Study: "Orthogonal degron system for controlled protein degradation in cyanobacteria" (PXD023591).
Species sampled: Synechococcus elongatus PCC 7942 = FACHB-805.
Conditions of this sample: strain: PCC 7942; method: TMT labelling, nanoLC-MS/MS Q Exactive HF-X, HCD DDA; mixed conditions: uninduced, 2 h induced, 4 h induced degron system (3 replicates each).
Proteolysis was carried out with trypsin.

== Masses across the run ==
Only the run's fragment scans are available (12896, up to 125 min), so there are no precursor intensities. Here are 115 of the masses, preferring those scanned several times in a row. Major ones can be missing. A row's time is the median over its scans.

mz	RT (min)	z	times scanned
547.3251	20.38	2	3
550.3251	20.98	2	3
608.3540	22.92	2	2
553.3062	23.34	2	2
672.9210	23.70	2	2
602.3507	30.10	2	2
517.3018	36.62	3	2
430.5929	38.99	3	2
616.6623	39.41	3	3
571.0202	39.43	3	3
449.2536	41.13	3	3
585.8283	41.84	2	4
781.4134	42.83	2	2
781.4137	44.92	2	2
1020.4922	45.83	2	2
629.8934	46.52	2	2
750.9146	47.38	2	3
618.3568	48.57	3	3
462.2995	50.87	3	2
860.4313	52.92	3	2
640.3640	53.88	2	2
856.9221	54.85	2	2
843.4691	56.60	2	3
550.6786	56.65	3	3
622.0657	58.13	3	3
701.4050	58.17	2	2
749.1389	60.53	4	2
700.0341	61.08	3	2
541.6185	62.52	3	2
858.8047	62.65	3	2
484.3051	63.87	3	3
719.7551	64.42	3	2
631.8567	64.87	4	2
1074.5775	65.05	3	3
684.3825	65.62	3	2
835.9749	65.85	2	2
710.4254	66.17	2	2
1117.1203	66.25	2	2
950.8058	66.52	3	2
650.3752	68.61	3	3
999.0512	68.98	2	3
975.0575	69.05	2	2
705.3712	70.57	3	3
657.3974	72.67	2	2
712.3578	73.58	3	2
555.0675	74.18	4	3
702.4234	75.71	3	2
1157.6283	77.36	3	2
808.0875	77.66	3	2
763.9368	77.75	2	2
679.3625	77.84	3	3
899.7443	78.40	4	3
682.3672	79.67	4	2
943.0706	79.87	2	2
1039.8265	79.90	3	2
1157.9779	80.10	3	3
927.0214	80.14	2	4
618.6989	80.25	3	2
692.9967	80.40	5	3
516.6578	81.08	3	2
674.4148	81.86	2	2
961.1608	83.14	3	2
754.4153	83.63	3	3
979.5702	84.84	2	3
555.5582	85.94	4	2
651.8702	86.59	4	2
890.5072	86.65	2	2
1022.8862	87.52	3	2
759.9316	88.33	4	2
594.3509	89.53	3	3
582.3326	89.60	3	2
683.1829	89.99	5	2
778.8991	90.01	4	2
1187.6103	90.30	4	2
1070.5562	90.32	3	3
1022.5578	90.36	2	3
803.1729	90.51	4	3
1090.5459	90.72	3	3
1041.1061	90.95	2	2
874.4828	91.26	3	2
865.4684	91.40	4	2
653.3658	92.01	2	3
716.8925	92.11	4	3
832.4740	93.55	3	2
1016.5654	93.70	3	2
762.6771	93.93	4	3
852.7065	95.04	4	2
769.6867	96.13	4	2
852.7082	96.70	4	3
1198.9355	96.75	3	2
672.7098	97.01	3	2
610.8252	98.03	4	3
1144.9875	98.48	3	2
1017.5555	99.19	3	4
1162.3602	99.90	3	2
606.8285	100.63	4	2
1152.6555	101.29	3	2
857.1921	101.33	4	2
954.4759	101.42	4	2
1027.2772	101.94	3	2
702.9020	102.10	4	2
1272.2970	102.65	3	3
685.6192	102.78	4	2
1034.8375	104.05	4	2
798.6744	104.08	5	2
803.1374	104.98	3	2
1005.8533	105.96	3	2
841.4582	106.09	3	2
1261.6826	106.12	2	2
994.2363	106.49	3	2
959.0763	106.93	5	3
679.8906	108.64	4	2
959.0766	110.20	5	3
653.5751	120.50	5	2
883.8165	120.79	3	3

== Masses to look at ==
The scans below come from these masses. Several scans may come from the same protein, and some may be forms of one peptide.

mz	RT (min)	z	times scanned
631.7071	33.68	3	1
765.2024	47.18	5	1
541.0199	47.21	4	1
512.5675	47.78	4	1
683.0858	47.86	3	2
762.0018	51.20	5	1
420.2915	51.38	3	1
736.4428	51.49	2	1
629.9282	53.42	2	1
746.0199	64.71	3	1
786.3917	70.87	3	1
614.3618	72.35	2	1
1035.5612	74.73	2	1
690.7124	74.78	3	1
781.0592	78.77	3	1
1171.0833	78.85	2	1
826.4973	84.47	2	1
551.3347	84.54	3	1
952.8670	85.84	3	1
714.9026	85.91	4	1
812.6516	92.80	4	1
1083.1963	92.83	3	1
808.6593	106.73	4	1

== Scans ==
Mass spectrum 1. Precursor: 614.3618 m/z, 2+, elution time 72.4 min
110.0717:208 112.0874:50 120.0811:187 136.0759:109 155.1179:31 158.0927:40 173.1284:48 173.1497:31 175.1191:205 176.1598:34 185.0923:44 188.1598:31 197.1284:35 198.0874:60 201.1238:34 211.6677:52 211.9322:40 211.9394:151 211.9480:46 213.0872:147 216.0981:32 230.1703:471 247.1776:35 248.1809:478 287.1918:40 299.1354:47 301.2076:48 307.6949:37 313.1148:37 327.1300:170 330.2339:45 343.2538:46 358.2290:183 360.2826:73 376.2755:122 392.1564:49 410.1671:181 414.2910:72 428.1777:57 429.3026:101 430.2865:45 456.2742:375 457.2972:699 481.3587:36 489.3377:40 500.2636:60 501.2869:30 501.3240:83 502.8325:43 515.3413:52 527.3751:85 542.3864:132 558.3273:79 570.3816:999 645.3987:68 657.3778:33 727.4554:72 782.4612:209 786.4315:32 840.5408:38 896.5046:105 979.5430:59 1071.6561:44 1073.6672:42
Annotated peaks: 570.38 = b4 | 457.30 = b3 | 230.17 = whole tag | 782.46 = b6 | 358.23 = b2 | 327.13 = PDN internal | 542.39 = a4 | 896.50 = b7 | 429.30 = a3 | 979.54 = b8-H2O | 428.18 = PDNT internal | 330.23 = a2 | 287.19 = b1
Matches:
1. (+229.16)-GAVIPDNTVI - confident, 99%
Source protein: Glucose-1-phosphate adenylyltransferase (glgC, Q31QN4)

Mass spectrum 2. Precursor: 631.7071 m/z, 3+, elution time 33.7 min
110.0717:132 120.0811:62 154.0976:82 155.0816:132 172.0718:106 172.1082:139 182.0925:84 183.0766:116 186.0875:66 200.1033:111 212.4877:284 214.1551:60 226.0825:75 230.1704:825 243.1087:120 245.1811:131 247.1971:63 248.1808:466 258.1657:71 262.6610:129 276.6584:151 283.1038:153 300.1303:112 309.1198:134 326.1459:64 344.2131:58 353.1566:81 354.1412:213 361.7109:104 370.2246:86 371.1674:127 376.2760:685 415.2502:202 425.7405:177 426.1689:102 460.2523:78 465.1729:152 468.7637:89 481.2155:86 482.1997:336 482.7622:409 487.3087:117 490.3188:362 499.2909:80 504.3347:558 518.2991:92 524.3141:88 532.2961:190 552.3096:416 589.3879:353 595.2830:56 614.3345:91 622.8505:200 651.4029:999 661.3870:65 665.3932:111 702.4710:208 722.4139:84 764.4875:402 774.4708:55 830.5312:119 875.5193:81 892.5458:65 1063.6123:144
Annotated peaks: 230.17 = whole tag | 376.28 = y1 | 552.31 = b3 | 482.76 = b7^2 | 490.32 = y2 | 589.39 = y3 | 702.47 = y4 | 415.25 = b2 | 532.30 = b8^2 | 425.74 = b6^2 | 276.66 = b3^2 | 110.07 = imm. H | 830.53 = y5 | 300.13 = GQN internal | 665.39 = b4 | 361.71 = b5^2 | 524.31 = a3 | 722.41 = b5 | 344.21 = b1
Matches:
1. (+229.16)-NAHIGQNVQIVNK(+229.16) - confident, 99%
Source protein: Glucose-1-phosphate adenylyltransferase (glgC, Q31QN4)

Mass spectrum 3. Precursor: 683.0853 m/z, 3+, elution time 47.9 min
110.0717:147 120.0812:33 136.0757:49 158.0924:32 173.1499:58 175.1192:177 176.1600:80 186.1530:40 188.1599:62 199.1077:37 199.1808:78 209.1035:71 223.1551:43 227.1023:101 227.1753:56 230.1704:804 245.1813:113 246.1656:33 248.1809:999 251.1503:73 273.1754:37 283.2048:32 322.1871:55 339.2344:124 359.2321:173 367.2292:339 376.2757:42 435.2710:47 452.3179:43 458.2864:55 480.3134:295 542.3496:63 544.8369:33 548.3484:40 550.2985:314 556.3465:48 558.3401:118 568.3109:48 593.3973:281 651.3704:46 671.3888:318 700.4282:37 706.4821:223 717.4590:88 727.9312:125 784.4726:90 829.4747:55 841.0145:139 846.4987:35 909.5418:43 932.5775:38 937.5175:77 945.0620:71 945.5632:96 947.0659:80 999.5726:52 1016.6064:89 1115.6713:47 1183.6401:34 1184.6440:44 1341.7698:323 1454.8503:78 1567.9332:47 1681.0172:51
Annotated peaks: 230.17 = whole tag | 367.23 = b1 | 1341.77 = y10 | 671.39 = y10^2 | 480.31 = b2 | 593.40 = b3 | 706.48 = b4 | 175.12 = y1 | 359.23 = y4^2 | 110.07 = imm. H | 841.01 = y13^2 | 727.93 = y11^2 | 339.23 = a1 | 558.34 = y8^2 | 227.10 = PE internal | 784.47 = y12^2 | 1016.61 = y7 | 717.46 = y4 | 199.18 = LI-CO internal | 1454.85 = y11 | 227.18 = LI internal | 829.47 = y5-NH3 | 999.57 = y7-NH3 | 1681.02 = y13 | 1115.67 = y8 | 1567.93 = y12 | 452.32 = a2 | 932.58 = b6 | 199.11 = PE-CO internal | 700.43 = y4-NH3 | 846.50 = y5 | 544.84 = b8^2 | 158.09 = y1-NH3
Matches:
1. (+229.16)-HLILPEVGLEGQK(+229.16)R - confident, 99%
Source protein: Rhodanese-like (Synpcc7942_0158, Q31RX9)

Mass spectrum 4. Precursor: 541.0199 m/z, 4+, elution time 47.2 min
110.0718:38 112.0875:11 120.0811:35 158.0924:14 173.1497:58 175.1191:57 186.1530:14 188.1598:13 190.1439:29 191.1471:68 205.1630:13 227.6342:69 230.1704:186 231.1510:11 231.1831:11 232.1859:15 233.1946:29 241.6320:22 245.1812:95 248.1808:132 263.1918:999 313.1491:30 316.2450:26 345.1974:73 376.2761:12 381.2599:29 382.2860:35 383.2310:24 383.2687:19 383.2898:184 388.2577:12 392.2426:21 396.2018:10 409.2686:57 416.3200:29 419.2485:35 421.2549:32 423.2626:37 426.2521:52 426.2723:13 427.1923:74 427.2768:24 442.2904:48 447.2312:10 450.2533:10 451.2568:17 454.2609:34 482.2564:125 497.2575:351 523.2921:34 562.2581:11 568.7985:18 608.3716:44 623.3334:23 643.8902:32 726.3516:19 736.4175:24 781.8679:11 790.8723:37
Annotated peaks: 230.17 = whole tag | 482.26 = b2 | 345.20 = b1 | 175.12 = y1 | 110.07 = imm. H | 790.87 = y13^2 | 120.08 = imm. F | 419.25 = y3 | 454.26 = a2 | 736.42 = y6 | 623.33 = y5 | 241.63 = b2^2 | 726.35 = y12^2 | 568.80 = y9^2 | 158.09 = y1-NH3 | 781.87 = y13-H2O^2 | 112.09 = imm. R-NH3
Matches:
1. (+229.16)-DHVEEADREDLGFMIR - confident, 99%
Source protein: Glucose-1-phosphate adenylyltransferase (glgC, Q31QN4)

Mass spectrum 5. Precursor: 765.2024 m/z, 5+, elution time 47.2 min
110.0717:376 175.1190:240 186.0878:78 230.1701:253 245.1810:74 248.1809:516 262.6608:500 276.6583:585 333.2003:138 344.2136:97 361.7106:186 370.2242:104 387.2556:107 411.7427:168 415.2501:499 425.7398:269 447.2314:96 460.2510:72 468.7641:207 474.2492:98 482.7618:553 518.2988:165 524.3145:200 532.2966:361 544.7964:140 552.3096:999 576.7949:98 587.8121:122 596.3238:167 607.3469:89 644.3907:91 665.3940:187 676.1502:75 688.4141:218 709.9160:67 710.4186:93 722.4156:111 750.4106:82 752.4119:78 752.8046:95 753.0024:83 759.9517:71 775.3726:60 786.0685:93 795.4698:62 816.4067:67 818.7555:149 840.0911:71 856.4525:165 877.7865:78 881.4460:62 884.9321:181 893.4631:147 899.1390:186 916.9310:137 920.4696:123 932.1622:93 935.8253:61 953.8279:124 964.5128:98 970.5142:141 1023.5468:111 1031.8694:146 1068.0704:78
Compared with scan 2, this peptide measures about 1928.88 Da heavier. Shared peaks include that scan's b3, b3^2, b4, b5, b5^2, b6^2, b7^2 and b8^2.
Annotated peaks: 552.31 = b3 | 276.66 = b3^2 | 482.76 = b7^2 | 415.25 = b2 | 110.07 = imm. H | 532.30 = b8^2 | 425.74 = b6^2 | 230.17 = whole tag | 175.12 = y1 | 688.41 = y6-CH4SO | 524.31 = a3 | 665.39 = b4 | 361.71 = b5^2 | 884.93 = y15-CH4SO^2 | 596.32 = b9^2 | 544.80 = y9-CH4SO^2 | 333.20 = b4^2 | 916.93 = y15^2 | 920.47 = y21^3 | 587.81 = b9-NH3^2 | 722.42 = b5 | 387.26 = a2 | 474.25 = b7-NH3^2 | 964.51 = b7 | 576.79 = y9^2 | 344.21 = b1 | 750.41 = b12-H2O^2 | 186.09 = GQ internal | 877.79 = y20^3 | 752.41 = y6 | 840.09 = y19^3
Matches:
1. (+229.16)-NAHIGQNVQIVNK(+229.16)DHVEEADREDLGFM(+15.99)IR - confident, 99%
Source protein: Glucose-1-phosphate adenylyltransferase (glgC, Q31QN4)

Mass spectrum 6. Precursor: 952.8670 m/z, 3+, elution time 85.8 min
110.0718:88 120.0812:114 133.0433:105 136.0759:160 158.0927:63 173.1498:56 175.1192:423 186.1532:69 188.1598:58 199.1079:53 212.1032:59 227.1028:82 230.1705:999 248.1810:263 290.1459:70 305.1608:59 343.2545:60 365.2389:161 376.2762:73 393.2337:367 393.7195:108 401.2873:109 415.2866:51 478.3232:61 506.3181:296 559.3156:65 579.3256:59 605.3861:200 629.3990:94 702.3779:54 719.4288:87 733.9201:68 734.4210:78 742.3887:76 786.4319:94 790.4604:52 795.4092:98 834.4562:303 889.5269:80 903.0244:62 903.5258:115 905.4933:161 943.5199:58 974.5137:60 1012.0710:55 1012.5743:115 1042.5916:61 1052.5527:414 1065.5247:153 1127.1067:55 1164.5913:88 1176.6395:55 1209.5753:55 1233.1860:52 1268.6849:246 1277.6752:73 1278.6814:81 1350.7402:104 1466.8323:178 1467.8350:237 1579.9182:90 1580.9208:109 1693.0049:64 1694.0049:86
Annotated peaks: 230.17 = whole tag | 175.12 = y1 | 1052.55 = y9 | 393.23 = b1 | 834.46 = b5 | 506.32 = b2 | 1467.84 = y11 iso1 | 605.39 = b3 | 1466.83 = y11 | 365.24 = a1 | 905.49 = b6 | 136.08 = imm. Y | 1065.52 = b7 | 903.53 = b12^2 iso1 | 1012.57 = y16^2 iso1 | 120.08 = imm. F | 1580.92 = y12 iso1 | 133.04 = imm. C(cam) | 1579.92 = y12 | 1164.59 = b8 | 719.43 = b4 | 1694.00 = y13 iso1 | 1278.68 = b9 iso1 | 734.42 = y11^2 iso1 | 742.39 = y6 | 1277.68 = b9 | 733.92 = y11^2 | 1693.00 = y13 | 158.09 = y1-NH3 | 903.02 = b12^2 | 478.32 = a2 | 579.33 = y5 | 305.16 = y2-NH3 | 212.10 = PN internal | 1012.07 = y16^2 | 790.46 = y12^2 | 415.29 = GK(+229.16) internal
Matches:
1. (+229.16)-YLVNDAC(+57.02)VLLGK(+229.16)PNVYGSIFR - confident, 99%
Source protein: Rhodanese-like (Synpcc7942_0158, Q31RX9)

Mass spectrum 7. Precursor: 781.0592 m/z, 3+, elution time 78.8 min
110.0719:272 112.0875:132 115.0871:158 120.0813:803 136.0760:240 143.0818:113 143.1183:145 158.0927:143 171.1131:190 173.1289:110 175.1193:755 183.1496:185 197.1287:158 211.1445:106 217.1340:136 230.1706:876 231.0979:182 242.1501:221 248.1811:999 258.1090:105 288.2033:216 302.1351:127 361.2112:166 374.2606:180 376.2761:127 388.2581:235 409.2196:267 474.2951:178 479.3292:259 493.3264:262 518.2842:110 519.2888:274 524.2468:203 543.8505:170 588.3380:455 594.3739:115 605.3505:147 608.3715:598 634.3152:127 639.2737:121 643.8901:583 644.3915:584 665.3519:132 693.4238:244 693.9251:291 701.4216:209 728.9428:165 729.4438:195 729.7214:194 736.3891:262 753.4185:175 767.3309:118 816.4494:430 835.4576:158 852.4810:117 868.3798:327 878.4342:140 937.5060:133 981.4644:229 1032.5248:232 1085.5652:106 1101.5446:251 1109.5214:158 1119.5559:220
Annotated peaks: 230.17 = whole tag | 175.12 = y1 | 588.34 = b3 | 816.45 = b5 | 868.38 = y7 | 409.22 = y3 | 1101.54 = b8-H2O | 136.08 = imm. Y | 1032.52 = b7 | 981.46 = y8 | 1119.56 = b8 | 701.42 = b4 | 524.25 = y4 | 474.30 = b2 | 361.21 = b1 | 1109.52 = y9 | 158.09 = y1-NH3 | 112.09 = imm. R-NH3 | 639.27 = y5 | 767.33 = y6
Matches:
1. (+229.16)-MLNLDTDSIQLTQDDYAR - confident, 99%
Source protein: Rhodanese-like (Synpcc7942_0158, Q31RX9)

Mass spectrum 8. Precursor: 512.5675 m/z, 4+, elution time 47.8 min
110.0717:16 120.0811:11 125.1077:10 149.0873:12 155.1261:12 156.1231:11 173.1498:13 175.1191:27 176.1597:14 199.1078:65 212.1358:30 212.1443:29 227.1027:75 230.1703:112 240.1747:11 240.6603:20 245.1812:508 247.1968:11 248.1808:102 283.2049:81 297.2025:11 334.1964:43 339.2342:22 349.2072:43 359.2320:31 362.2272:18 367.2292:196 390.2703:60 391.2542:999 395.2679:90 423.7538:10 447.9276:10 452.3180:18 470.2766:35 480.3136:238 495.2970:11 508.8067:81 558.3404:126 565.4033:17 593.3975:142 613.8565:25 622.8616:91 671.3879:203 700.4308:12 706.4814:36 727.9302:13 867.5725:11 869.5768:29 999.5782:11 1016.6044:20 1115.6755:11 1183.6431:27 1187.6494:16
Same neutral mass as scan 3, at another charge and at about the same time. Recurring here: scan 3's b4, y1, y4^2, y7, y8, y8^2, y10^2 and y11^2.
Annotated peaks: 480.31 = b2 | 671.39 = y10^2 | 367.23 = b1 | 593.40 = b3 | 558.34 = y8^2 | 230.17 = whole tag | 622.86 = y9^2 | 508.81 = y7^2 | 706.48 = b4 | 359.23 = y4^2 | 175.12 = y1 | 613.86 = y9-H2O^2 | 339.23 = a1 | 1016.60 = y7 | 240.66 = b2^2 | 452.32 = a2 | 565.40 = a3 | 110.07 = imm. H | 727.93 = y11^2 | 700.43 = y4-NH3 | 1115.68 = y8 | 999.58 = y7-NH3 | 297.20 = b3^2 | 423.75 = y5^2 | 447.93 = y10^3
Matches:
1. (+229.16)-HLILPEVGLEGQK(+229.16)R - confident, 99%
Source protein: Rhodanese-like (Synpcc7942_0158, Q31RX9)

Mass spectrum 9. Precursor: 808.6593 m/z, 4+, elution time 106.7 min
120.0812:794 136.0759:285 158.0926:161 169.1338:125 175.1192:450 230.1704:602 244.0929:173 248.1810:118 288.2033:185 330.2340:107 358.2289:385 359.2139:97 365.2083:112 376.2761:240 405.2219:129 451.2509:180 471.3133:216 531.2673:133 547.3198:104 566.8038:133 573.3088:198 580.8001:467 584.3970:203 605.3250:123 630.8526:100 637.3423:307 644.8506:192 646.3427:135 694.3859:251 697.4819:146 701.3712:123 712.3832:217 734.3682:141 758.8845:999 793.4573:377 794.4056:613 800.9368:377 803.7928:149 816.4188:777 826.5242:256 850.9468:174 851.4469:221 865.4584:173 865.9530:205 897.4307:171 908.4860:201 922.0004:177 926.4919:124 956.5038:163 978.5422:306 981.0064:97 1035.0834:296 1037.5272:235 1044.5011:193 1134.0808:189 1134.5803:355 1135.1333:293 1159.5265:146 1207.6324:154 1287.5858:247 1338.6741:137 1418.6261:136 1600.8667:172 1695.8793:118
Annotated peaks: 758.88 = b11^2 | 120.08 = imm. F | 794.41 = b12^2 | 230.17 = whole tag | 580.80 = b8^2 | 175.12 = y1 | 637.34 = b9^2 | 136.08 = imm. Y | 1287.59 = y11 | 851.45 = b13^2 iso1 | 1044.50 = y8 | 288.20 = y2 | 451.25 = b6^2 | 850.95 = b13^2 | 244.09 = GAD internal | 897.43 = y7 | 158.09 = y1-NH3 | 1159.53 = y9 | 734.37 = y6 | 1418.63 = y12 | 531.27 = b7^2 | 605.33 = y5 | 701.37 = b10^2
Matches:
1. (+229.16)-SRIEADC(+57.02)VIQDALLMGADFYETSELR - probable, 90%
Source protein: Glucose-1-phosphate adenylyltransferase (glgC, Q31QN4)
Probably co-isolated: (+229.16)-EVDRPFLMAVEDVFTITGR (3+), giving 547.32 = y5 | 573.31 = b3 | 694.39 = y6 | 793.46 = y7 | 908.49 = y8 | 1037.53 = y9 | 1207.63 = y11 | 1338.67 = y12 | 1695.88 = y15

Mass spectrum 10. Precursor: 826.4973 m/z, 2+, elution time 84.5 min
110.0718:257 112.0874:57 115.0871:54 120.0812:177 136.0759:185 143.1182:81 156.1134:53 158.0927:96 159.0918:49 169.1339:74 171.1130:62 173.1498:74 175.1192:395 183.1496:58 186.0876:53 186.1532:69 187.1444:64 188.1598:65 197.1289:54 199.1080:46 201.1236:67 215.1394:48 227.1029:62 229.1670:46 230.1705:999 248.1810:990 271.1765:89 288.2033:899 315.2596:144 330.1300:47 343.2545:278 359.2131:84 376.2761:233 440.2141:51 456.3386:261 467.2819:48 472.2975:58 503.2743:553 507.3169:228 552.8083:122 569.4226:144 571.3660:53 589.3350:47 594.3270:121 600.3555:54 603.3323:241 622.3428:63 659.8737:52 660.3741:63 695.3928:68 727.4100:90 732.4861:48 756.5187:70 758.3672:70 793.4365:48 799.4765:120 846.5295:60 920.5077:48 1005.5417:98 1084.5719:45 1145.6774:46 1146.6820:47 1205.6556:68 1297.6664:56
Annotated peaks: 230.17 = whole tag | 343.25 = b1 | 456.34 = b2 | 376.28 = y1 | 507.32 = y2 | 136.08 = imm. Y | 569.42 = b3 | 315.26 = a1 | 622.34 = y3 | 846.53 = b5 | 920.51 = y6 | 732.49 = b4 | 1146.68 = b8 iso1 | 1145.68 = b8
Matches:
1. (+229.16)-LLLYNALDMK(+229.16) - confident, 99%
Source protein: Rhodanese-like (Synpcc7942_0158, Q31RX9)

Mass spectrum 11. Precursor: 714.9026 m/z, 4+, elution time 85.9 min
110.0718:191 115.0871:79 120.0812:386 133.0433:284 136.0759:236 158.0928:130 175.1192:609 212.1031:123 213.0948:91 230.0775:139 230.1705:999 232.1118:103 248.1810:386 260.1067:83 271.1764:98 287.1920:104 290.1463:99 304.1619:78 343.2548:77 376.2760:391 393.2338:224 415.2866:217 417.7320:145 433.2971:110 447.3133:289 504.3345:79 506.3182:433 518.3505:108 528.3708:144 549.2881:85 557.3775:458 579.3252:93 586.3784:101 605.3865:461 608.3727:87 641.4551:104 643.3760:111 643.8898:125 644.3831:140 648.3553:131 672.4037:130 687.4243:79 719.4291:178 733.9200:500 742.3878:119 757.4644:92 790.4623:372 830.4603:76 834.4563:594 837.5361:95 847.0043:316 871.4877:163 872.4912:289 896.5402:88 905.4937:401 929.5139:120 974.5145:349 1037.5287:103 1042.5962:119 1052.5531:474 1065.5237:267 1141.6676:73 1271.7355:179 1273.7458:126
The same neutral mass as scan 6, in a different charge state and at about the same time. The peaks in common include scan 6's b6, b7, y1, y5, y6, y9, y11^2 and y12^2.
Annotated peaks: 230.17 = whole tag | 175.12 = y1 | 834.46 = b5 | 733.92 = y11^2 | 1052.55 = y9 | 605.39 = b3 | 506.32 = b2 | 905.49 = b6 | 120.08 = imm. F | 790.46 = y12^2 | 847.00 = y13^2 | 133.04 = imm. C(cam) | 1065.52 = b7 | 136.08 = imm. Y | 393.23 = b1 | 415.29 = GK(+229.16) internal | 719.43 = b4 | 528.37 = LGK(+229.16) internal | 230.08 = ND internal | 158.09 = y1-NH3 | 212.10 = PN internal | 742.39 = y6 | 641.46 = LLGK(+229.16) internal | 1037.53 = a7 | 232.11 = C(+57.02)V-CO internal | 579.33 = y5 | 896.54 = y14^2 | 260.11 = C(+57.02)V internal
Matches:
1. (+229.16)-YLVNDAC(+57.02)VLLGK(+229.16)PNVYGSIFR - confident, 99%
Source protein: Rhodanese-like (Synpcc7942_0158, Q31RX9)

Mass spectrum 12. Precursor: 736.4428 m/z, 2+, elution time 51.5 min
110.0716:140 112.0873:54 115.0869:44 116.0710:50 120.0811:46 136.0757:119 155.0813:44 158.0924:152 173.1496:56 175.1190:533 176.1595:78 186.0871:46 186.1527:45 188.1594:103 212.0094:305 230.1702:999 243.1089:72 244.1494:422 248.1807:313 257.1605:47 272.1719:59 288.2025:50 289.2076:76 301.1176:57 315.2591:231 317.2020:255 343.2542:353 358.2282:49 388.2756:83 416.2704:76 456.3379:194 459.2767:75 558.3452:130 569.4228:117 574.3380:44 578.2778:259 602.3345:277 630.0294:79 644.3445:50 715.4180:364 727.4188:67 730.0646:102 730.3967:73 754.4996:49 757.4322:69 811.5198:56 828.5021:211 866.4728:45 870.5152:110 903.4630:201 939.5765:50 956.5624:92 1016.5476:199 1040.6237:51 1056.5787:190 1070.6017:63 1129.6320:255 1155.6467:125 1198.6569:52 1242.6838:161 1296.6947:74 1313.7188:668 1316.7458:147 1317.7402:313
Annotated peaks: 230.17 = whole tag | 175.12 = y1 | 343.25 = b1 | 1129.63 = y11 | 315.26 = a1 | 903.46 = y9 | 1016.55 = y10 | 456.34 = b2 | 158.09 = y1-NH3 | 569.42 = b3 | 243.11 = GQG internal | 811.52 = b6 | 112.09 = imm. R-NH3 | 1040.62 = b8 | 939.58 = b7 | 754.50 = b5
Matches:
1. (+229.16)-IILGQGQTLSGR - confident, 99%
Source protein: Rhodanese-like (Synpcc7942_0158, Q31RX9)
Probably co-isolated: (+229.16)-SVGELLQNQVR (2+), giving 416.27 = b2 | 602.33 = b4 | 644.34 = y5 | 715.42 = b5 | 757.43 = y6 | 828.50 = b6 | 870.52 = y7 | 956.56 = b7 | 1056.58 = y9 | 1070.60 = b8 | 1155.65 = y10 | 1198.66 = b9

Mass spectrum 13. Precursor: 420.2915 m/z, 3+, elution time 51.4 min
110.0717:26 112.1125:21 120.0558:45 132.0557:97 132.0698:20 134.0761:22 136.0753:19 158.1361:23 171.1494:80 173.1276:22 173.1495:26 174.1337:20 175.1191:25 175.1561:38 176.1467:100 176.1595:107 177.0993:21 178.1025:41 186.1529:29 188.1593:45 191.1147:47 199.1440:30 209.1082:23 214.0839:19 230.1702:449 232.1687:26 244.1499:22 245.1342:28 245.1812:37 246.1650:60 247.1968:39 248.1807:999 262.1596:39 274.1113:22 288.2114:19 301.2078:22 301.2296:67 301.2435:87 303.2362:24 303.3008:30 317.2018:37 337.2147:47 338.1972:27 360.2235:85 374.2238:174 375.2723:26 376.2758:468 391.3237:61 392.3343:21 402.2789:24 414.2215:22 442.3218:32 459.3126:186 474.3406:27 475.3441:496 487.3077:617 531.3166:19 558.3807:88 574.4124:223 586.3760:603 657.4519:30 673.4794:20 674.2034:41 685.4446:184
Annotated peaks: 487.31 = b3 | 586.38 = b4 | 475.34 = y2 | 376.28 = y1 | 230.17 = whole tag | 574.41 = y3 | 459.31 = a3 | 685.44 = b5 | 374.22 = b2 | 558.38 = a4 | 171.15 = VV-CO internal | 317.20 = b1 | 657.45 = a5 | 199.14 = VV internal | 673.48 = y4
Matches:
1. (+229.16)-SGIVVVVK(+229.16) - confident, 99%
Source protein: Glucose-1-phosphate adenylyltransferase (glgC, Q31QN4)

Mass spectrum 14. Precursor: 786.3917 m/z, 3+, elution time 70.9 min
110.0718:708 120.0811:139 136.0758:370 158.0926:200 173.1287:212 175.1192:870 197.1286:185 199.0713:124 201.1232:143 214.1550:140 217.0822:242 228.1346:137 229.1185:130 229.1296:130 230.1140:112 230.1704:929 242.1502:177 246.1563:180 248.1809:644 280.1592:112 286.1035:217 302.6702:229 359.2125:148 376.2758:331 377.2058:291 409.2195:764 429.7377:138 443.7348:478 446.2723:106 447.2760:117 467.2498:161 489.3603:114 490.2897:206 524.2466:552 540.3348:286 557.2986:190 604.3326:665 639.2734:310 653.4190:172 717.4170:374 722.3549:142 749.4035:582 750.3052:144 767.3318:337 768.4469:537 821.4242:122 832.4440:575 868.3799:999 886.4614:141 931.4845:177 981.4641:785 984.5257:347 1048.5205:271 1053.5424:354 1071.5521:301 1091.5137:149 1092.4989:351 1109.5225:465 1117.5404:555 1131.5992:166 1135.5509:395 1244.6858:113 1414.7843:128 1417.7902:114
Compared with scan 7, this peptide measures about 16.00 Da heavier. Recurring here: that scan's y1, y3, y4, y5, y6, y7, y8 and y9. Moved by the same mass: scan 7's b1 to 377.21, b2 to 490.29, b3 to 604.33, b4 to 717.42, b5 to 832.44.
Annotated peaks: 868.38 = y7 | 230.17 = whole tag | 175.12 = y1 | 981.46 = y8 | 409.22 = y3 | 604.33 = b3 | 832.44 = b5 | 1117.54 = b8-H2O | 524.25 = y4 | 768.45 = b5-CH4SO | 1109.52 = y9 | 1135.55 = b8 | 717.42 = b4 | 136.08 = imm. Y | 1092.50 = y9-NH3 | 984.53 = b7-CH4SO | 767.33 = y6 | 639.27 = y5 | 1071.55 = b8-CH4SO | 377.21 = b1 | 540.33 = b3-CH4SO | 1048.52 = b7 | 217.08 = DT internal | 173.13 = SI-CO internal | 490.29 = b2 | 158.09 = y1-NH3 | 246.16 = y2 | 242.15 = IQ internal | 653.42 = b4-CH4SO | 1091.51 = y9-H2O | 750.31 = y6-NH3 | 201.12 = SI internal | 214.16 = IQ-CO internal | 228.13 = LN internal | 229.13 = y2-NH3 | 229.12 = LD internal | 199.07 = DT-H2O internal | 230.11 = TQ internal
Matches:
1. (+229.16)-M(+15.99)LNLDTDSIQLTQDDYAR - confident, 99%
Source protein: Rhodanese-like (Synpcc7942_0158, Q31RX9)

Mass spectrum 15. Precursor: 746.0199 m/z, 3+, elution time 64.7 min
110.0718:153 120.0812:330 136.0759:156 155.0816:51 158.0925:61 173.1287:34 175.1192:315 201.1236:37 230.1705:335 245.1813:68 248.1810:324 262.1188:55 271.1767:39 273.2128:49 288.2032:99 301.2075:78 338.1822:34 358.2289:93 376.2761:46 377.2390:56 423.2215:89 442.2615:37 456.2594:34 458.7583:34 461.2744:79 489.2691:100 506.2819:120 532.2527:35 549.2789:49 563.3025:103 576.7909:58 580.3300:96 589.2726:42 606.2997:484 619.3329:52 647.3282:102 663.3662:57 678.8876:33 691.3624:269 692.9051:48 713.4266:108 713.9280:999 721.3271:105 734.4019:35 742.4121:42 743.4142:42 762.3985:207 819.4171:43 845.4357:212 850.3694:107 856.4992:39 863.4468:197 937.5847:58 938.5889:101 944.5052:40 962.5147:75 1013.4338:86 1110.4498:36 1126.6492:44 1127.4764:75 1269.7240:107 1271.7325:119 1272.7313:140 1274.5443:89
Annotated peaks: 606.30 = y5 | 230.17 = whole tag | 120.08 = imm. F | 175.12 = y1 | 691.36 = b4 | 845.44 = b6-H2O | 762.40 = b5 | 863.45 = b6 | 136.08 = imm. Y | 506.28 = b2 | 850.37 = y7 | 721.33 = y6 | 563.30 = b3 | 1274.54 = y10 | 1013.43 = y8 | 1127.48 = y9 | 962.51 = b7 | 158.09 = y1-NH3 | 663.37 = a4 | 377.24 = b1 | 262.12 = FN internal | 155.08 = GP internal | 549.28 = y4 | 589.27 = y5-NH3 | 944.51 = b7-H2O | 201.12 = TV internal | 1110.45 = y9-NH3 | 532.25 = y4-NH3 | 734.40 = a5 | 173.13 = TV-CO internal | 338.18 = y2
Matches:
1. (+229.16)-FEGQATVFNYEDGPNYR - confident, 99%
Source protein: Rhodanese-like (Synpcc7942_0158, Q31RX9)

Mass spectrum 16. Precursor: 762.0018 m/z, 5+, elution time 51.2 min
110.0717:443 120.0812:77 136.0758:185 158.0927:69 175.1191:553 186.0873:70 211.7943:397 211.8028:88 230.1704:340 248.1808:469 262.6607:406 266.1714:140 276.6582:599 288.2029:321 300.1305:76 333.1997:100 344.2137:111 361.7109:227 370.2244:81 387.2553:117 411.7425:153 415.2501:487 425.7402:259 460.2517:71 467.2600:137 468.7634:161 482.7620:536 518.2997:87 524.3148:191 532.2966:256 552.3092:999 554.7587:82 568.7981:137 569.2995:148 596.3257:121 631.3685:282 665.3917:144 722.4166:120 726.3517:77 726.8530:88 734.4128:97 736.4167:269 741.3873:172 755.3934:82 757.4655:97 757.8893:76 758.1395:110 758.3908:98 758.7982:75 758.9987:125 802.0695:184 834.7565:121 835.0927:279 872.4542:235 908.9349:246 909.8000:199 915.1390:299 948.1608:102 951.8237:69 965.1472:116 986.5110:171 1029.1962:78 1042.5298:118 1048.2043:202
Against scan 5, this peptide measures about 16.00 Da lighter. Recurring here: that scan's b4^2, b5, b5^2, b6^2, b7^2, b8^2, b9^2 and y1. Shifted by that mass, divided by the ion's charge: scan 5's y6 to 736.42, y9^2 to 568.80, y15^2 to 908.93, y19^3 to 834.76, y20^3 to 872.45.
Annotated peaks: 552.31 = b3 | 276.66 = b3^2 | 175.12 = y1 | 482.76 = b7^2 | 415.25 = b2 | 110.07 = imm. H | 230.17 = whole tag | 288.20 = y2 | 915.14 = y21^3 | 835.09 = y19^3 iso1 | 736.42 = y6 | 425.74 = b6^2 | 532.30 = b8^2 | 908.93 = y15^2 | 872.45 = y20^3 | 361.71 = b5^2 | 524.31 = a3 | 569.30 = y9^2 iso1 | 665.39 = b4 | 568.80 = y9^2 | 834.76 = y19^3 | 596.33 = b9^2 | 722.42 = b5 | 387.26 = a2 | 344.21 = b1 | 948.16 = y22^3 | 333.20 = b4^2 | 726.85 = y12^2 iso1 | 726.35 = y12^2 | 120.08 = imm. F | 300.13 = GQN internal | 186.09 = GQ internal | 158.09 = y1-NH3
Matches:
1. (+229.16)-NAHIGQNVQIVNK(+229.16)DHVEEADREDLGFMIR - confident, 99%
Source protein: Glucose-1-phosphate adenylyltransferase (glgC, Q31QN4)

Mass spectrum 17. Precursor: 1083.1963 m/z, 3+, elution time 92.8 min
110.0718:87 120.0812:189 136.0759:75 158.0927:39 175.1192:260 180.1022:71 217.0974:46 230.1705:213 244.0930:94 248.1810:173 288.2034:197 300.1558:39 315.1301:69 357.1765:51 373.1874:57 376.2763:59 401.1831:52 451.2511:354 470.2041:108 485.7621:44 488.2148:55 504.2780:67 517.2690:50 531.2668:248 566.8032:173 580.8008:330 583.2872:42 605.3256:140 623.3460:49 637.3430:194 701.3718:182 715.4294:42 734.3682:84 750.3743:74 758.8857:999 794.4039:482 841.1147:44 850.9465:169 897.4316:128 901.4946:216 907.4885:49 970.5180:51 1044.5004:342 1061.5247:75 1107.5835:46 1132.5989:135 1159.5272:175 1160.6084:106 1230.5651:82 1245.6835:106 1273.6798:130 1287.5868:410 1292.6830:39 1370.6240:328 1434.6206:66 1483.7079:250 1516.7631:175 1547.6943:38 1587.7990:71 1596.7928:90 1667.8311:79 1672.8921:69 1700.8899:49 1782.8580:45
Relative to scan 9, this peptide measures about 15.96 Da heavier. Recurring here: scan 9's y1, y2, y5, y6, y7, y8, y9 and y11.
Annotated peaks: 758.89 = b11^2 | 794.40 = b12^2 | 1287.59 = y11 | 451.25 = b6^2 | 1044.50 = y8 | 580.80 = b8^2 | 1370.62 = y12-CH4SO | 175.12 = y1 | 1483.71 = y13-CH4SO | 531.27 = b7^2 | 901.49 = b6 | 230.17 = whole tag | 288.20 = y2 | 637.34 = b9^2 | 120.08 = imm. F | 701.37 = b10^2 | 1159.53 = y9 | 1516.76 = b11 | 850.95 = b13^2 | 605.33 = y5 | 1273.68 = b9 | 897.43 = y7 | 1245.68 = a9 | 244.09 = QD internal | 1596.79 = y14-CH4SO | 734.37 = y6 | 1230.57 = y10 | 1667.83 = y15-CH4SO | 1061.52 = b7 | 136.08 = imm. Y | 750.37 = b11-NH3^2 | 1587.80 = b12 | 315.13 = QDA internal | 1672.89 = a13 | 504.28 = y4 | 1434.62 = y12 | 373.19 = C(+57.02)VI internal | 488.21 = DC(+57.02)VI internal | 357.18 = IQD internal | 1700.89 = b13 | 907.49 = b14^2 | 1782.86 = y16-CH4SO | 715.43 = b4 | 300.16 = DAL internal | 158.09 = y1-NH3 | 1547.69 = y13
Matches:
1. (+229.16)-SRIEADC(+57.02)VIQDALLM(+15.99)GADFYETSELR - confident, 99%
Source protein: Glucose-1-phosphate adenylyltransferase (glgC, Q31QN4)

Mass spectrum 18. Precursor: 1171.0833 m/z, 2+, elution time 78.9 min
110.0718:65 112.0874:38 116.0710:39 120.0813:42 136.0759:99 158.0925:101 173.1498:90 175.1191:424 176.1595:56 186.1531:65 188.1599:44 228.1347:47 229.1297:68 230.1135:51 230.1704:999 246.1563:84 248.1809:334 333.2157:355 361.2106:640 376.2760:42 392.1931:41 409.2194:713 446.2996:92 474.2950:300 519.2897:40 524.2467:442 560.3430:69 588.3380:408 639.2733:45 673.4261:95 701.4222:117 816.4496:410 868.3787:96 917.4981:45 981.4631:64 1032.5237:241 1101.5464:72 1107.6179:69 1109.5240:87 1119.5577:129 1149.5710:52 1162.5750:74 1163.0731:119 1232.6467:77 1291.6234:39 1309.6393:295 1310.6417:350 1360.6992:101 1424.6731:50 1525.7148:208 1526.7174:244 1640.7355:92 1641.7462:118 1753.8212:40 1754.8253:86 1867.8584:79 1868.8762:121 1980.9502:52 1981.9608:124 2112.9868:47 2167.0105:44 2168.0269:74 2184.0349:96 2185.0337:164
Same neutral mass as scan 7, at another charge and at about the same time. Recurring here: scan 7's b8, y1, y3, y4, y5, y7, y8 and y9.
Annotated peaks: 230.17 = whole tag | 409.22 = y3 | 361.21 = b1 | 524.25 = y4 | 175.12 = y1 | 816.45 = b5 | 588.34 = b3 | 333.22 = a1 | 1310.64 = y11 iso1 | 474.30 = b2 | 1309.64 = y11 | 1526.72 = y13 iso1 | 1032.52 = b7 | 1525.71 = y13 | 1119.56 = b8 | 1868.88 = y16 iso1 | 1163.07 = prec-NH3^2 iso1 | 1641.75 = y14 iso1 | 701.42 = b4 | 158.09 = y1-NH3 | 1360.70 = b10 | 136.08 = imm. Y | 868.38 = y7 | 673.43 = a4 | 446.30 = a2 | 1640.74 = y14 | 1109.52 = y9 | 246.16 = y2 | 1867.86 = y16 | 1232.65 = b9 | 1162.58 = prec-NH3^2 | 1101.55 = b8-H2O | 560.34 = a3 | 229.13 = y2-NH3 | 981.46 = y8 | 1980.95 = y17 | 230.11 = TQ internal | 1424.67 = y12 | 228.13 = LN internal | 917.50 = b6 | 639.27 = y5 | 392.19 = y3-NH3 | 1753.82 = y15 | 1291.62 = y11-H2O | 112.09 = imm. R-NH3
Matches:
1. (+229.16)-MLNLDTDSIQLTQDDYAR - confident, 99%
Source protein: Rhodanese-like (Synpcc7942_0158, Q31RX9)

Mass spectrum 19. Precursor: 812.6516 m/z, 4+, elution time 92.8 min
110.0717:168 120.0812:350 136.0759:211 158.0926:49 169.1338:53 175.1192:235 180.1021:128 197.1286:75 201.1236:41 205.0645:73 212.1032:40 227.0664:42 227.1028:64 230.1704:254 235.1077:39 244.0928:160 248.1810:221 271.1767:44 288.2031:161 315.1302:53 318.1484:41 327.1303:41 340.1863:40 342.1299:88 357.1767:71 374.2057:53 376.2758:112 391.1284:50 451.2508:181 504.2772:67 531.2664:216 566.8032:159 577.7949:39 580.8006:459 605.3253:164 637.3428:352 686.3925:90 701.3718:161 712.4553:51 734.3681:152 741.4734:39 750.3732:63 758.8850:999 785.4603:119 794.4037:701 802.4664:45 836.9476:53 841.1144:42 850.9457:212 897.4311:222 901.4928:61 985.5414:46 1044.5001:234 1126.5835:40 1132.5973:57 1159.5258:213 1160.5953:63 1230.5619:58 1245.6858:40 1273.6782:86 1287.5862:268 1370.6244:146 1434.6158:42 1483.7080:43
The same neutral mass as scan 17, at another charge and at about the same time. Recurring here: that scan's y5, y6, y7, y8, y9, y10, y11 and y12.
Annotated peaks: 758.89 = b11^2 | 794.40 = b12^2 | 580.80 = b8^2 | 637.34 = b9^2 | 120.08 = imm. F | 1287.59 = y11 | 230.17 = whole tag | 175.12 = y1 | 1044.50 = y8 | 897.43 = y7 | 531.27 = b7^2 | 1159.53 = y9 | 850.95 = b13^2 | 136.08 = imm. Y | 451.25 = b6^2 | 605.33 = y5 | 288.20 = y2 | 701.37 = b10^2 | 244.09 = QD internal | 734.37 = y6 | 1370.62 = y12-CH4SO | 1273.68 = b9 | 205.06 = M(+15.99)G internal | 357.18 = IQD internal | 504.28 = y4 | 1160.60 = b8 | 750.37 = b11-NH3^2 | 901.49 = b6 | 1230.56 = y10 | 1132.60 = a8 | 315.13 = QDA internal | 391.13 = M(+15.99)GAD internal | 158.09 = y1-NH3 | 271.18 = y2-NH3 | 1483.71 = y13-CH4SO | 1434.62 = y12 | 318.15 = LM(+15.99)G internal | 1245.69 = a9
Matches:
1. (+229.16)-SRIEADC(+57.02)VIQDALLM(+15.99)GADFYETSELR - confident, 99%
Source protein: Glucose-1-phosphate adenylyltransferase (glgC, Q31QN4)

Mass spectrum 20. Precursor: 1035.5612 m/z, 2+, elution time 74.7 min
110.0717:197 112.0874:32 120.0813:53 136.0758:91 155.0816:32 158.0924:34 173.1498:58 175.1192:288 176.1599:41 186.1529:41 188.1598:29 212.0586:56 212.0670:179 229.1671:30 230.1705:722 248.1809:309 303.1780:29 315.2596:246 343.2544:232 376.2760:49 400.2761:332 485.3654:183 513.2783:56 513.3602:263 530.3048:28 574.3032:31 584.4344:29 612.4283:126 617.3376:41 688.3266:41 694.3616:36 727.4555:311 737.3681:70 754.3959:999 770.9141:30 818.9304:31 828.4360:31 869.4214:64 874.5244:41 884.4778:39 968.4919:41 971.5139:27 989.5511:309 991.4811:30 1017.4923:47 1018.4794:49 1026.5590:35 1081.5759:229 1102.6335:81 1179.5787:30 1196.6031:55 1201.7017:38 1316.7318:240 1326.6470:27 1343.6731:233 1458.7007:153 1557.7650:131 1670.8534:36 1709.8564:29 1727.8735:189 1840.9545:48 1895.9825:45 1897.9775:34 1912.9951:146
Annotated peaks: 754.40 = y6 | 230.17 = whole tag | 400.28 = b2 | 727.46 = b5 | 989.55 = b7 | 175.12 = y1 | 513.36 = b3 | 315.26 = a1 | 1316.73 = b10 | 1343.67 = y11 | 343.25 = b1 | 1081.58 = y9 | 110.07 = imm. H | 1727.87 = y15 | 485.37 = a3 | 1458.70 = y12 | 1557.77 = y13 | 612.43 = b4 | 1102.63 = b8 | 737.37 = y6-NH3 | 869.42 = y7 | 513.28 = y4-NH3 | 1196.60 = y10 | 120.08 = imm. F | 617.34 = y5 | 874.52 = b6 | 968.49 = y8 | 884.48 = b14^2 | 1201.70 = b9 | 1670.85 = y14 | 1026.56 = prec-H2O^2 | 158.09 = y1-NH3 | 112.09 = imm. R-NH3 | 818.93 = b13-H2O^2 | 1179.58 = y10-NH3 | 770.91 = b12^2 | 584.43 = a4 | 303.18 = y2 | 1709.86 = y15-H2O | 530.30 = y4 | 1326.65 = y11-NH3
Matches:
1. (+229.16)-IGIVDFDIVDHSNLQR - confident, 99%
Source protein: Rhodanese-like (Synpcc7942_0158, Q31RX9)

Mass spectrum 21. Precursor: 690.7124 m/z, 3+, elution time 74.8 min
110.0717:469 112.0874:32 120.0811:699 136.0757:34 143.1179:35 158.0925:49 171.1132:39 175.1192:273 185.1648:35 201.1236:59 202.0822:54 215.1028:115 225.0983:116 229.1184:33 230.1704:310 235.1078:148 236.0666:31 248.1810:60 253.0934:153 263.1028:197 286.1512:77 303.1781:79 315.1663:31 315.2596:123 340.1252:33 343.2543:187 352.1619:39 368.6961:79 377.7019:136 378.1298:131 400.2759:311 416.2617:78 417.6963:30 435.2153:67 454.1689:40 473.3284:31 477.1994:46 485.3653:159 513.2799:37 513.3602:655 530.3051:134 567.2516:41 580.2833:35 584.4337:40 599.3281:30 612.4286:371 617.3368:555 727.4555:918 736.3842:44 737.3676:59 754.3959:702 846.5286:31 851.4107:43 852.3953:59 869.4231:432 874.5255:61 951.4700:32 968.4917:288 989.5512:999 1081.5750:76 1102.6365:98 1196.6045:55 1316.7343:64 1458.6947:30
Same neutral mass as scan 20, in a different charge state and at about the same time. Shared peaks include that scan's y4, y5, y6, y7, y8, y9, y10 and y12.
Annotated peaks: 989.55 = b7 | 727.46 = b5 | 754.40 = y6 | 120.08 = imm. F | 513.36 = b3 | 617.34 = y5 | 110.07 = imm. H | 869.42 = y7 | 612.43 = b4 | 400.28 = b2 | 230.17 = whole tag | 968.49 = y8 | 175.12 = y1 | 263.10 = DF internal | 343.25 = b1 | 485.37 = a3 | 253.09 = DH internal | 235.11 = DF-CO internal | 377.70 = y6^2 | 530.31 = y4 | 378.13 = DFD internal | 315.26 = a1 | 225.10 = HS internal | 215.10 = VD internal | 1102.64 = b8 | 303.18 = y2 | 368.70 = y6-H2O^2 | 416.26 = y3 | 286.15 = y2-NH3 | 1081.58 = y9 | 435.22 = y7^2 | 1316.73 = b10 | 874.53 = b6 | 852.40 = y7-NH3 | 201.12 = DI-CO internal | 737.37 = y6-NH3 | 1196.60 = y10 | 202.08 = SN internal | 158.09 = y1-NH3 | 477.20 = VDFD internal | 736.38 = y6-H2O | 851.41 = y7-H2O | 454.17 = DHSN internal | 584.43 = a4 | 352.16 = VDH internal | 171.11 = GI internal | 513.28 = y4-NH3 | 143.12 = GI-CO internal | 229.12 = DI internal | 340.13 = DHS internal | 951.47 = y8-NH3 | 112.09 = imm. R-NH3 | 846.53 = a6 | 315.17 = SNL internal | 599.33 = y5-H2O | 1458.69 = y12
Matches:
1. (+229.16)-IGIVDFDIVDHSNLQR - confident, 99%
Source protein: Rhodanese-like (Synpcc7942_0158, Q31RX9)

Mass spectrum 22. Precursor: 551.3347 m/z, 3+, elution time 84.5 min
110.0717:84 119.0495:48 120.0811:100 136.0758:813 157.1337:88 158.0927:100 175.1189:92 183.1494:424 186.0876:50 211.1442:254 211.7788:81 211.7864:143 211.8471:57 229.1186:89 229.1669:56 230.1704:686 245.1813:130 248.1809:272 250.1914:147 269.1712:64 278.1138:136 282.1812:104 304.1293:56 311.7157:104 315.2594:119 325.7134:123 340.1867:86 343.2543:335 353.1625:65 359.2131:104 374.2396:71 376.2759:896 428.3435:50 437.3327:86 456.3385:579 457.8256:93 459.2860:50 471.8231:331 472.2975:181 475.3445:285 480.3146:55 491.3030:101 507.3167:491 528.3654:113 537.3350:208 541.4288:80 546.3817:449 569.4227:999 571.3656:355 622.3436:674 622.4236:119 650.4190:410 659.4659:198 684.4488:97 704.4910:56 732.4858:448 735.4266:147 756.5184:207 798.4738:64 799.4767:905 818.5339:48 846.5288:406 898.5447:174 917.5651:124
Same neutral mass as scan 10, at another charge and at about the same time. Recurring here: that scan's b1, b2, b3, b4, b5, y1, y2 and y3.
Annotated peaks: 569.42 = b3 | 376.28 = y1 | 136.08 = imm. Y | 230.17 = whole tag | 622.34 = y3 | 456.34 = b2 | 507.32 = y2 | 732.49 = b4 | 846.53 = b5 | 343.25 = b1 | 735.43 = y4 | 278.11 = YN internal | 917.57 = b6 | 315.26 = a1 | 359.21 = y4-H2O^2 | 158.09 = NA-CO internal | 229.12 = LD internal | 541.43 = a3 | 704.49 = a4 | 428.34 = a2 | 186.09 = NA internal | 818.53 = a5
Matches:
1. (+229.16)-LLLYNALDMK(+229.16) - confident, 99%
Source protein: Rhodanese-like (Synpcc7942_0158, Q31RX9)
Probably co-isolated: (+229.16)-EIVIDVPLAVK(+229.16) (3+), giving 472.30 = b2 | 475.34 = y2 | 546.38 = y3 | 571.37 = b3 | 659.47 = y4 | 684.45 = b4 | 756.52 = y5 | 799.48 = b5 | 898.54 = b6

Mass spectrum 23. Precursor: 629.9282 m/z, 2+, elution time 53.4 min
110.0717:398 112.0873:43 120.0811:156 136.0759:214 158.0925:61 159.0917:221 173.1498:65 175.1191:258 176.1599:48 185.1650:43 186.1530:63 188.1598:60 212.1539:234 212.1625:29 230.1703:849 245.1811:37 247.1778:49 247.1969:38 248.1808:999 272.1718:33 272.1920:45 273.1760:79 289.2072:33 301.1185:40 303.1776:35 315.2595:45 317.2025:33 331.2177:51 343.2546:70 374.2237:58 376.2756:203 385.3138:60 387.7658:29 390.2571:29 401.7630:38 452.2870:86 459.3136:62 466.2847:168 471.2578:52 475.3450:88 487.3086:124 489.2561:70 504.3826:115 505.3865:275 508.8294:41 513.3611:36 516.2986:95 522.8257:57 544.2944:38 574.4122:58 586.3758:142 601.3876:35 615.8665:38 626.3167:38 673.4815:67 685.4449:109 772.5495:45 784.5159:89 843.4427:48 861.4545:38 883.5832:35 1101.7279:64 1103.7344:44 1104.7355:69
The same neutral mass as scan 13, in a different charge state, but 2 min later. Recurring here: that scan's b2, b3, b4, b5, y1, y2, y3 and y4.
Annotated peaks: 230.17 = whole tag | 376.28 = y1 | 586.38 = b4 | 487.31 = b3 | 685.44 = b5 | 784.52 = b6 | 475.35 = y2 | 673.48 = y4 | 459.31 = a3 | 374.22 = b2 | 574.41 = y3 | 772.55 = y5 | 883.58 = b7 | 317.20 = b1 | 289.21 = a1
Matches:
1. (+229.16)-SGIVVVVK(+229.16) - confident, 99%
Source protein: Glucose-1-phosphate adenylyltransferase (glgC, Q31QN4)

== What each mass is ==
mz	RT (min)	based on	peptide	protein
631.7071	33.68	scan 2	(+229.16)-NAHIGQNVQIVNK(+229.16)	glgC
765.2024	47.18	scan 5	(+229.16)-NAHIGQNVQIVNK(+229.16)DHVEEADREDLGFM(+15.99)IR	glgC
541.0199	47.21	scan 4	(+229.16)-DHVEEADREDLGFMIR	glgC
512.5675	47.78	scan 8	(+229.16)-HLILPEVGLEGQK(+229.16)R	Rhodanese-like (Q31RX9)
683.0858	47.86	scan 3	(+229.16)-HLILPEVGLEGQK(+229.16)R	Rhodanese-like (Q31RX9)
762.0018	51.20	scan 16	(+229.16)-NAHIGQNVQIVNK(+229.16)DHVEEADREDLGFMIR	glgC
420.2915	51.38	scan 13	(+229.16)-SGIVVVVK(+229.16)	glgC
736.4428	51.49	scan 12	(+229.16)-IILGQGQTLSGR	Rhodanese-like (Q31RX9)
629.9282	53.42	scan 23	(+229.16)-SGIVVVVK(+229.16)	glgC
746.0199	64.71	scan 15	(+229.16)-FEGQATVFNYEDGPNYR	Rhodanese-like (Q31RX9)
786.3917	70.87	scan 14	(+229.16)-M(+15.99)LNLDTDSIQLTQDDYAR	Rhodanese-like (Q31RX9)
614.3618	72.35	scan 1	(+229.16)-GAVIPDNTVI	glgC
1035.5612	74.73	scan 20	(+229.16)-IGIVDFDIVDHSNLQR	Rhodanese-like (Q31RX9)
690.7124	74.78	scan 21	(+229.16)-IGIVDFDIVDHSNLQR	Rhodanese-like (Q31RX9)
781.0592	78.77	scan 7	(+229.16)-MLNLDTDSIQLTQDDYAR	Rhodanese-like (Q31RX9)
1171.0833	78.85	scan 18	(+229.16)-MLNLDTDSIQLTQDDYAR	Rhodanese-like (Q31RX9)
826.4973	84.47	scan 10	(+229.16)-LLLYNALDMK(+229.16)	Rhodanese-like (Q31RX9)
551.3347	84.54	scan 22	(+229.16)-LLLYNALDMK(+229.16)	Rhodanese-like (Q31RX9)
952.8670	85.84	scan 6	(+229.16)-YLVNDAC(+57.02)VLLGK(+229.16)PNVYGSIFR	Rhodanese-like (Q31RX9)
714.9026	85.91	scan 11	(+229.16)-YLVNDAC(+57.02)VLLGK(+229.16)PNVYGSIFR	Rhodanese-like (Q31RX9)
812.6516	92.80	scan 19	(+229.16)-SRIEADC(+57.02)VIQDALLM(+15.99)GADFYETSELR	glgC
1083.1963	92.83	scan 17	(+229.16)-SRIEADC(+57.02)VIQDALLM(+15.99)GADFYETSELR	glgC
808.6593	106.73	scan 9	(+229.16)-SRIEADC(+57.02)VIQDALLMGADFYETSELR	glgC

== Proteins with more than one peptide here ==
- Scans 1, 2, 4, 5, 9, 13, 16, 17, 19 and 23: 6 peptides of Glucose-1-phosphate adenylyltransferase (glgC, Q31QN4). These scans cover residues 332-357 and 384-430 of its 430 residues.
- Scans 3, 6, 7, 8, 10, 11, 12, 14, 15, 18, 20, 21 and 22: 7 peptides of Rhodanese-like (Synpcc7942_0158, Q31RX9). These scans cover residues 1-18, 22-35, 65-80, 143-180 and 219-240 of its 391 residues.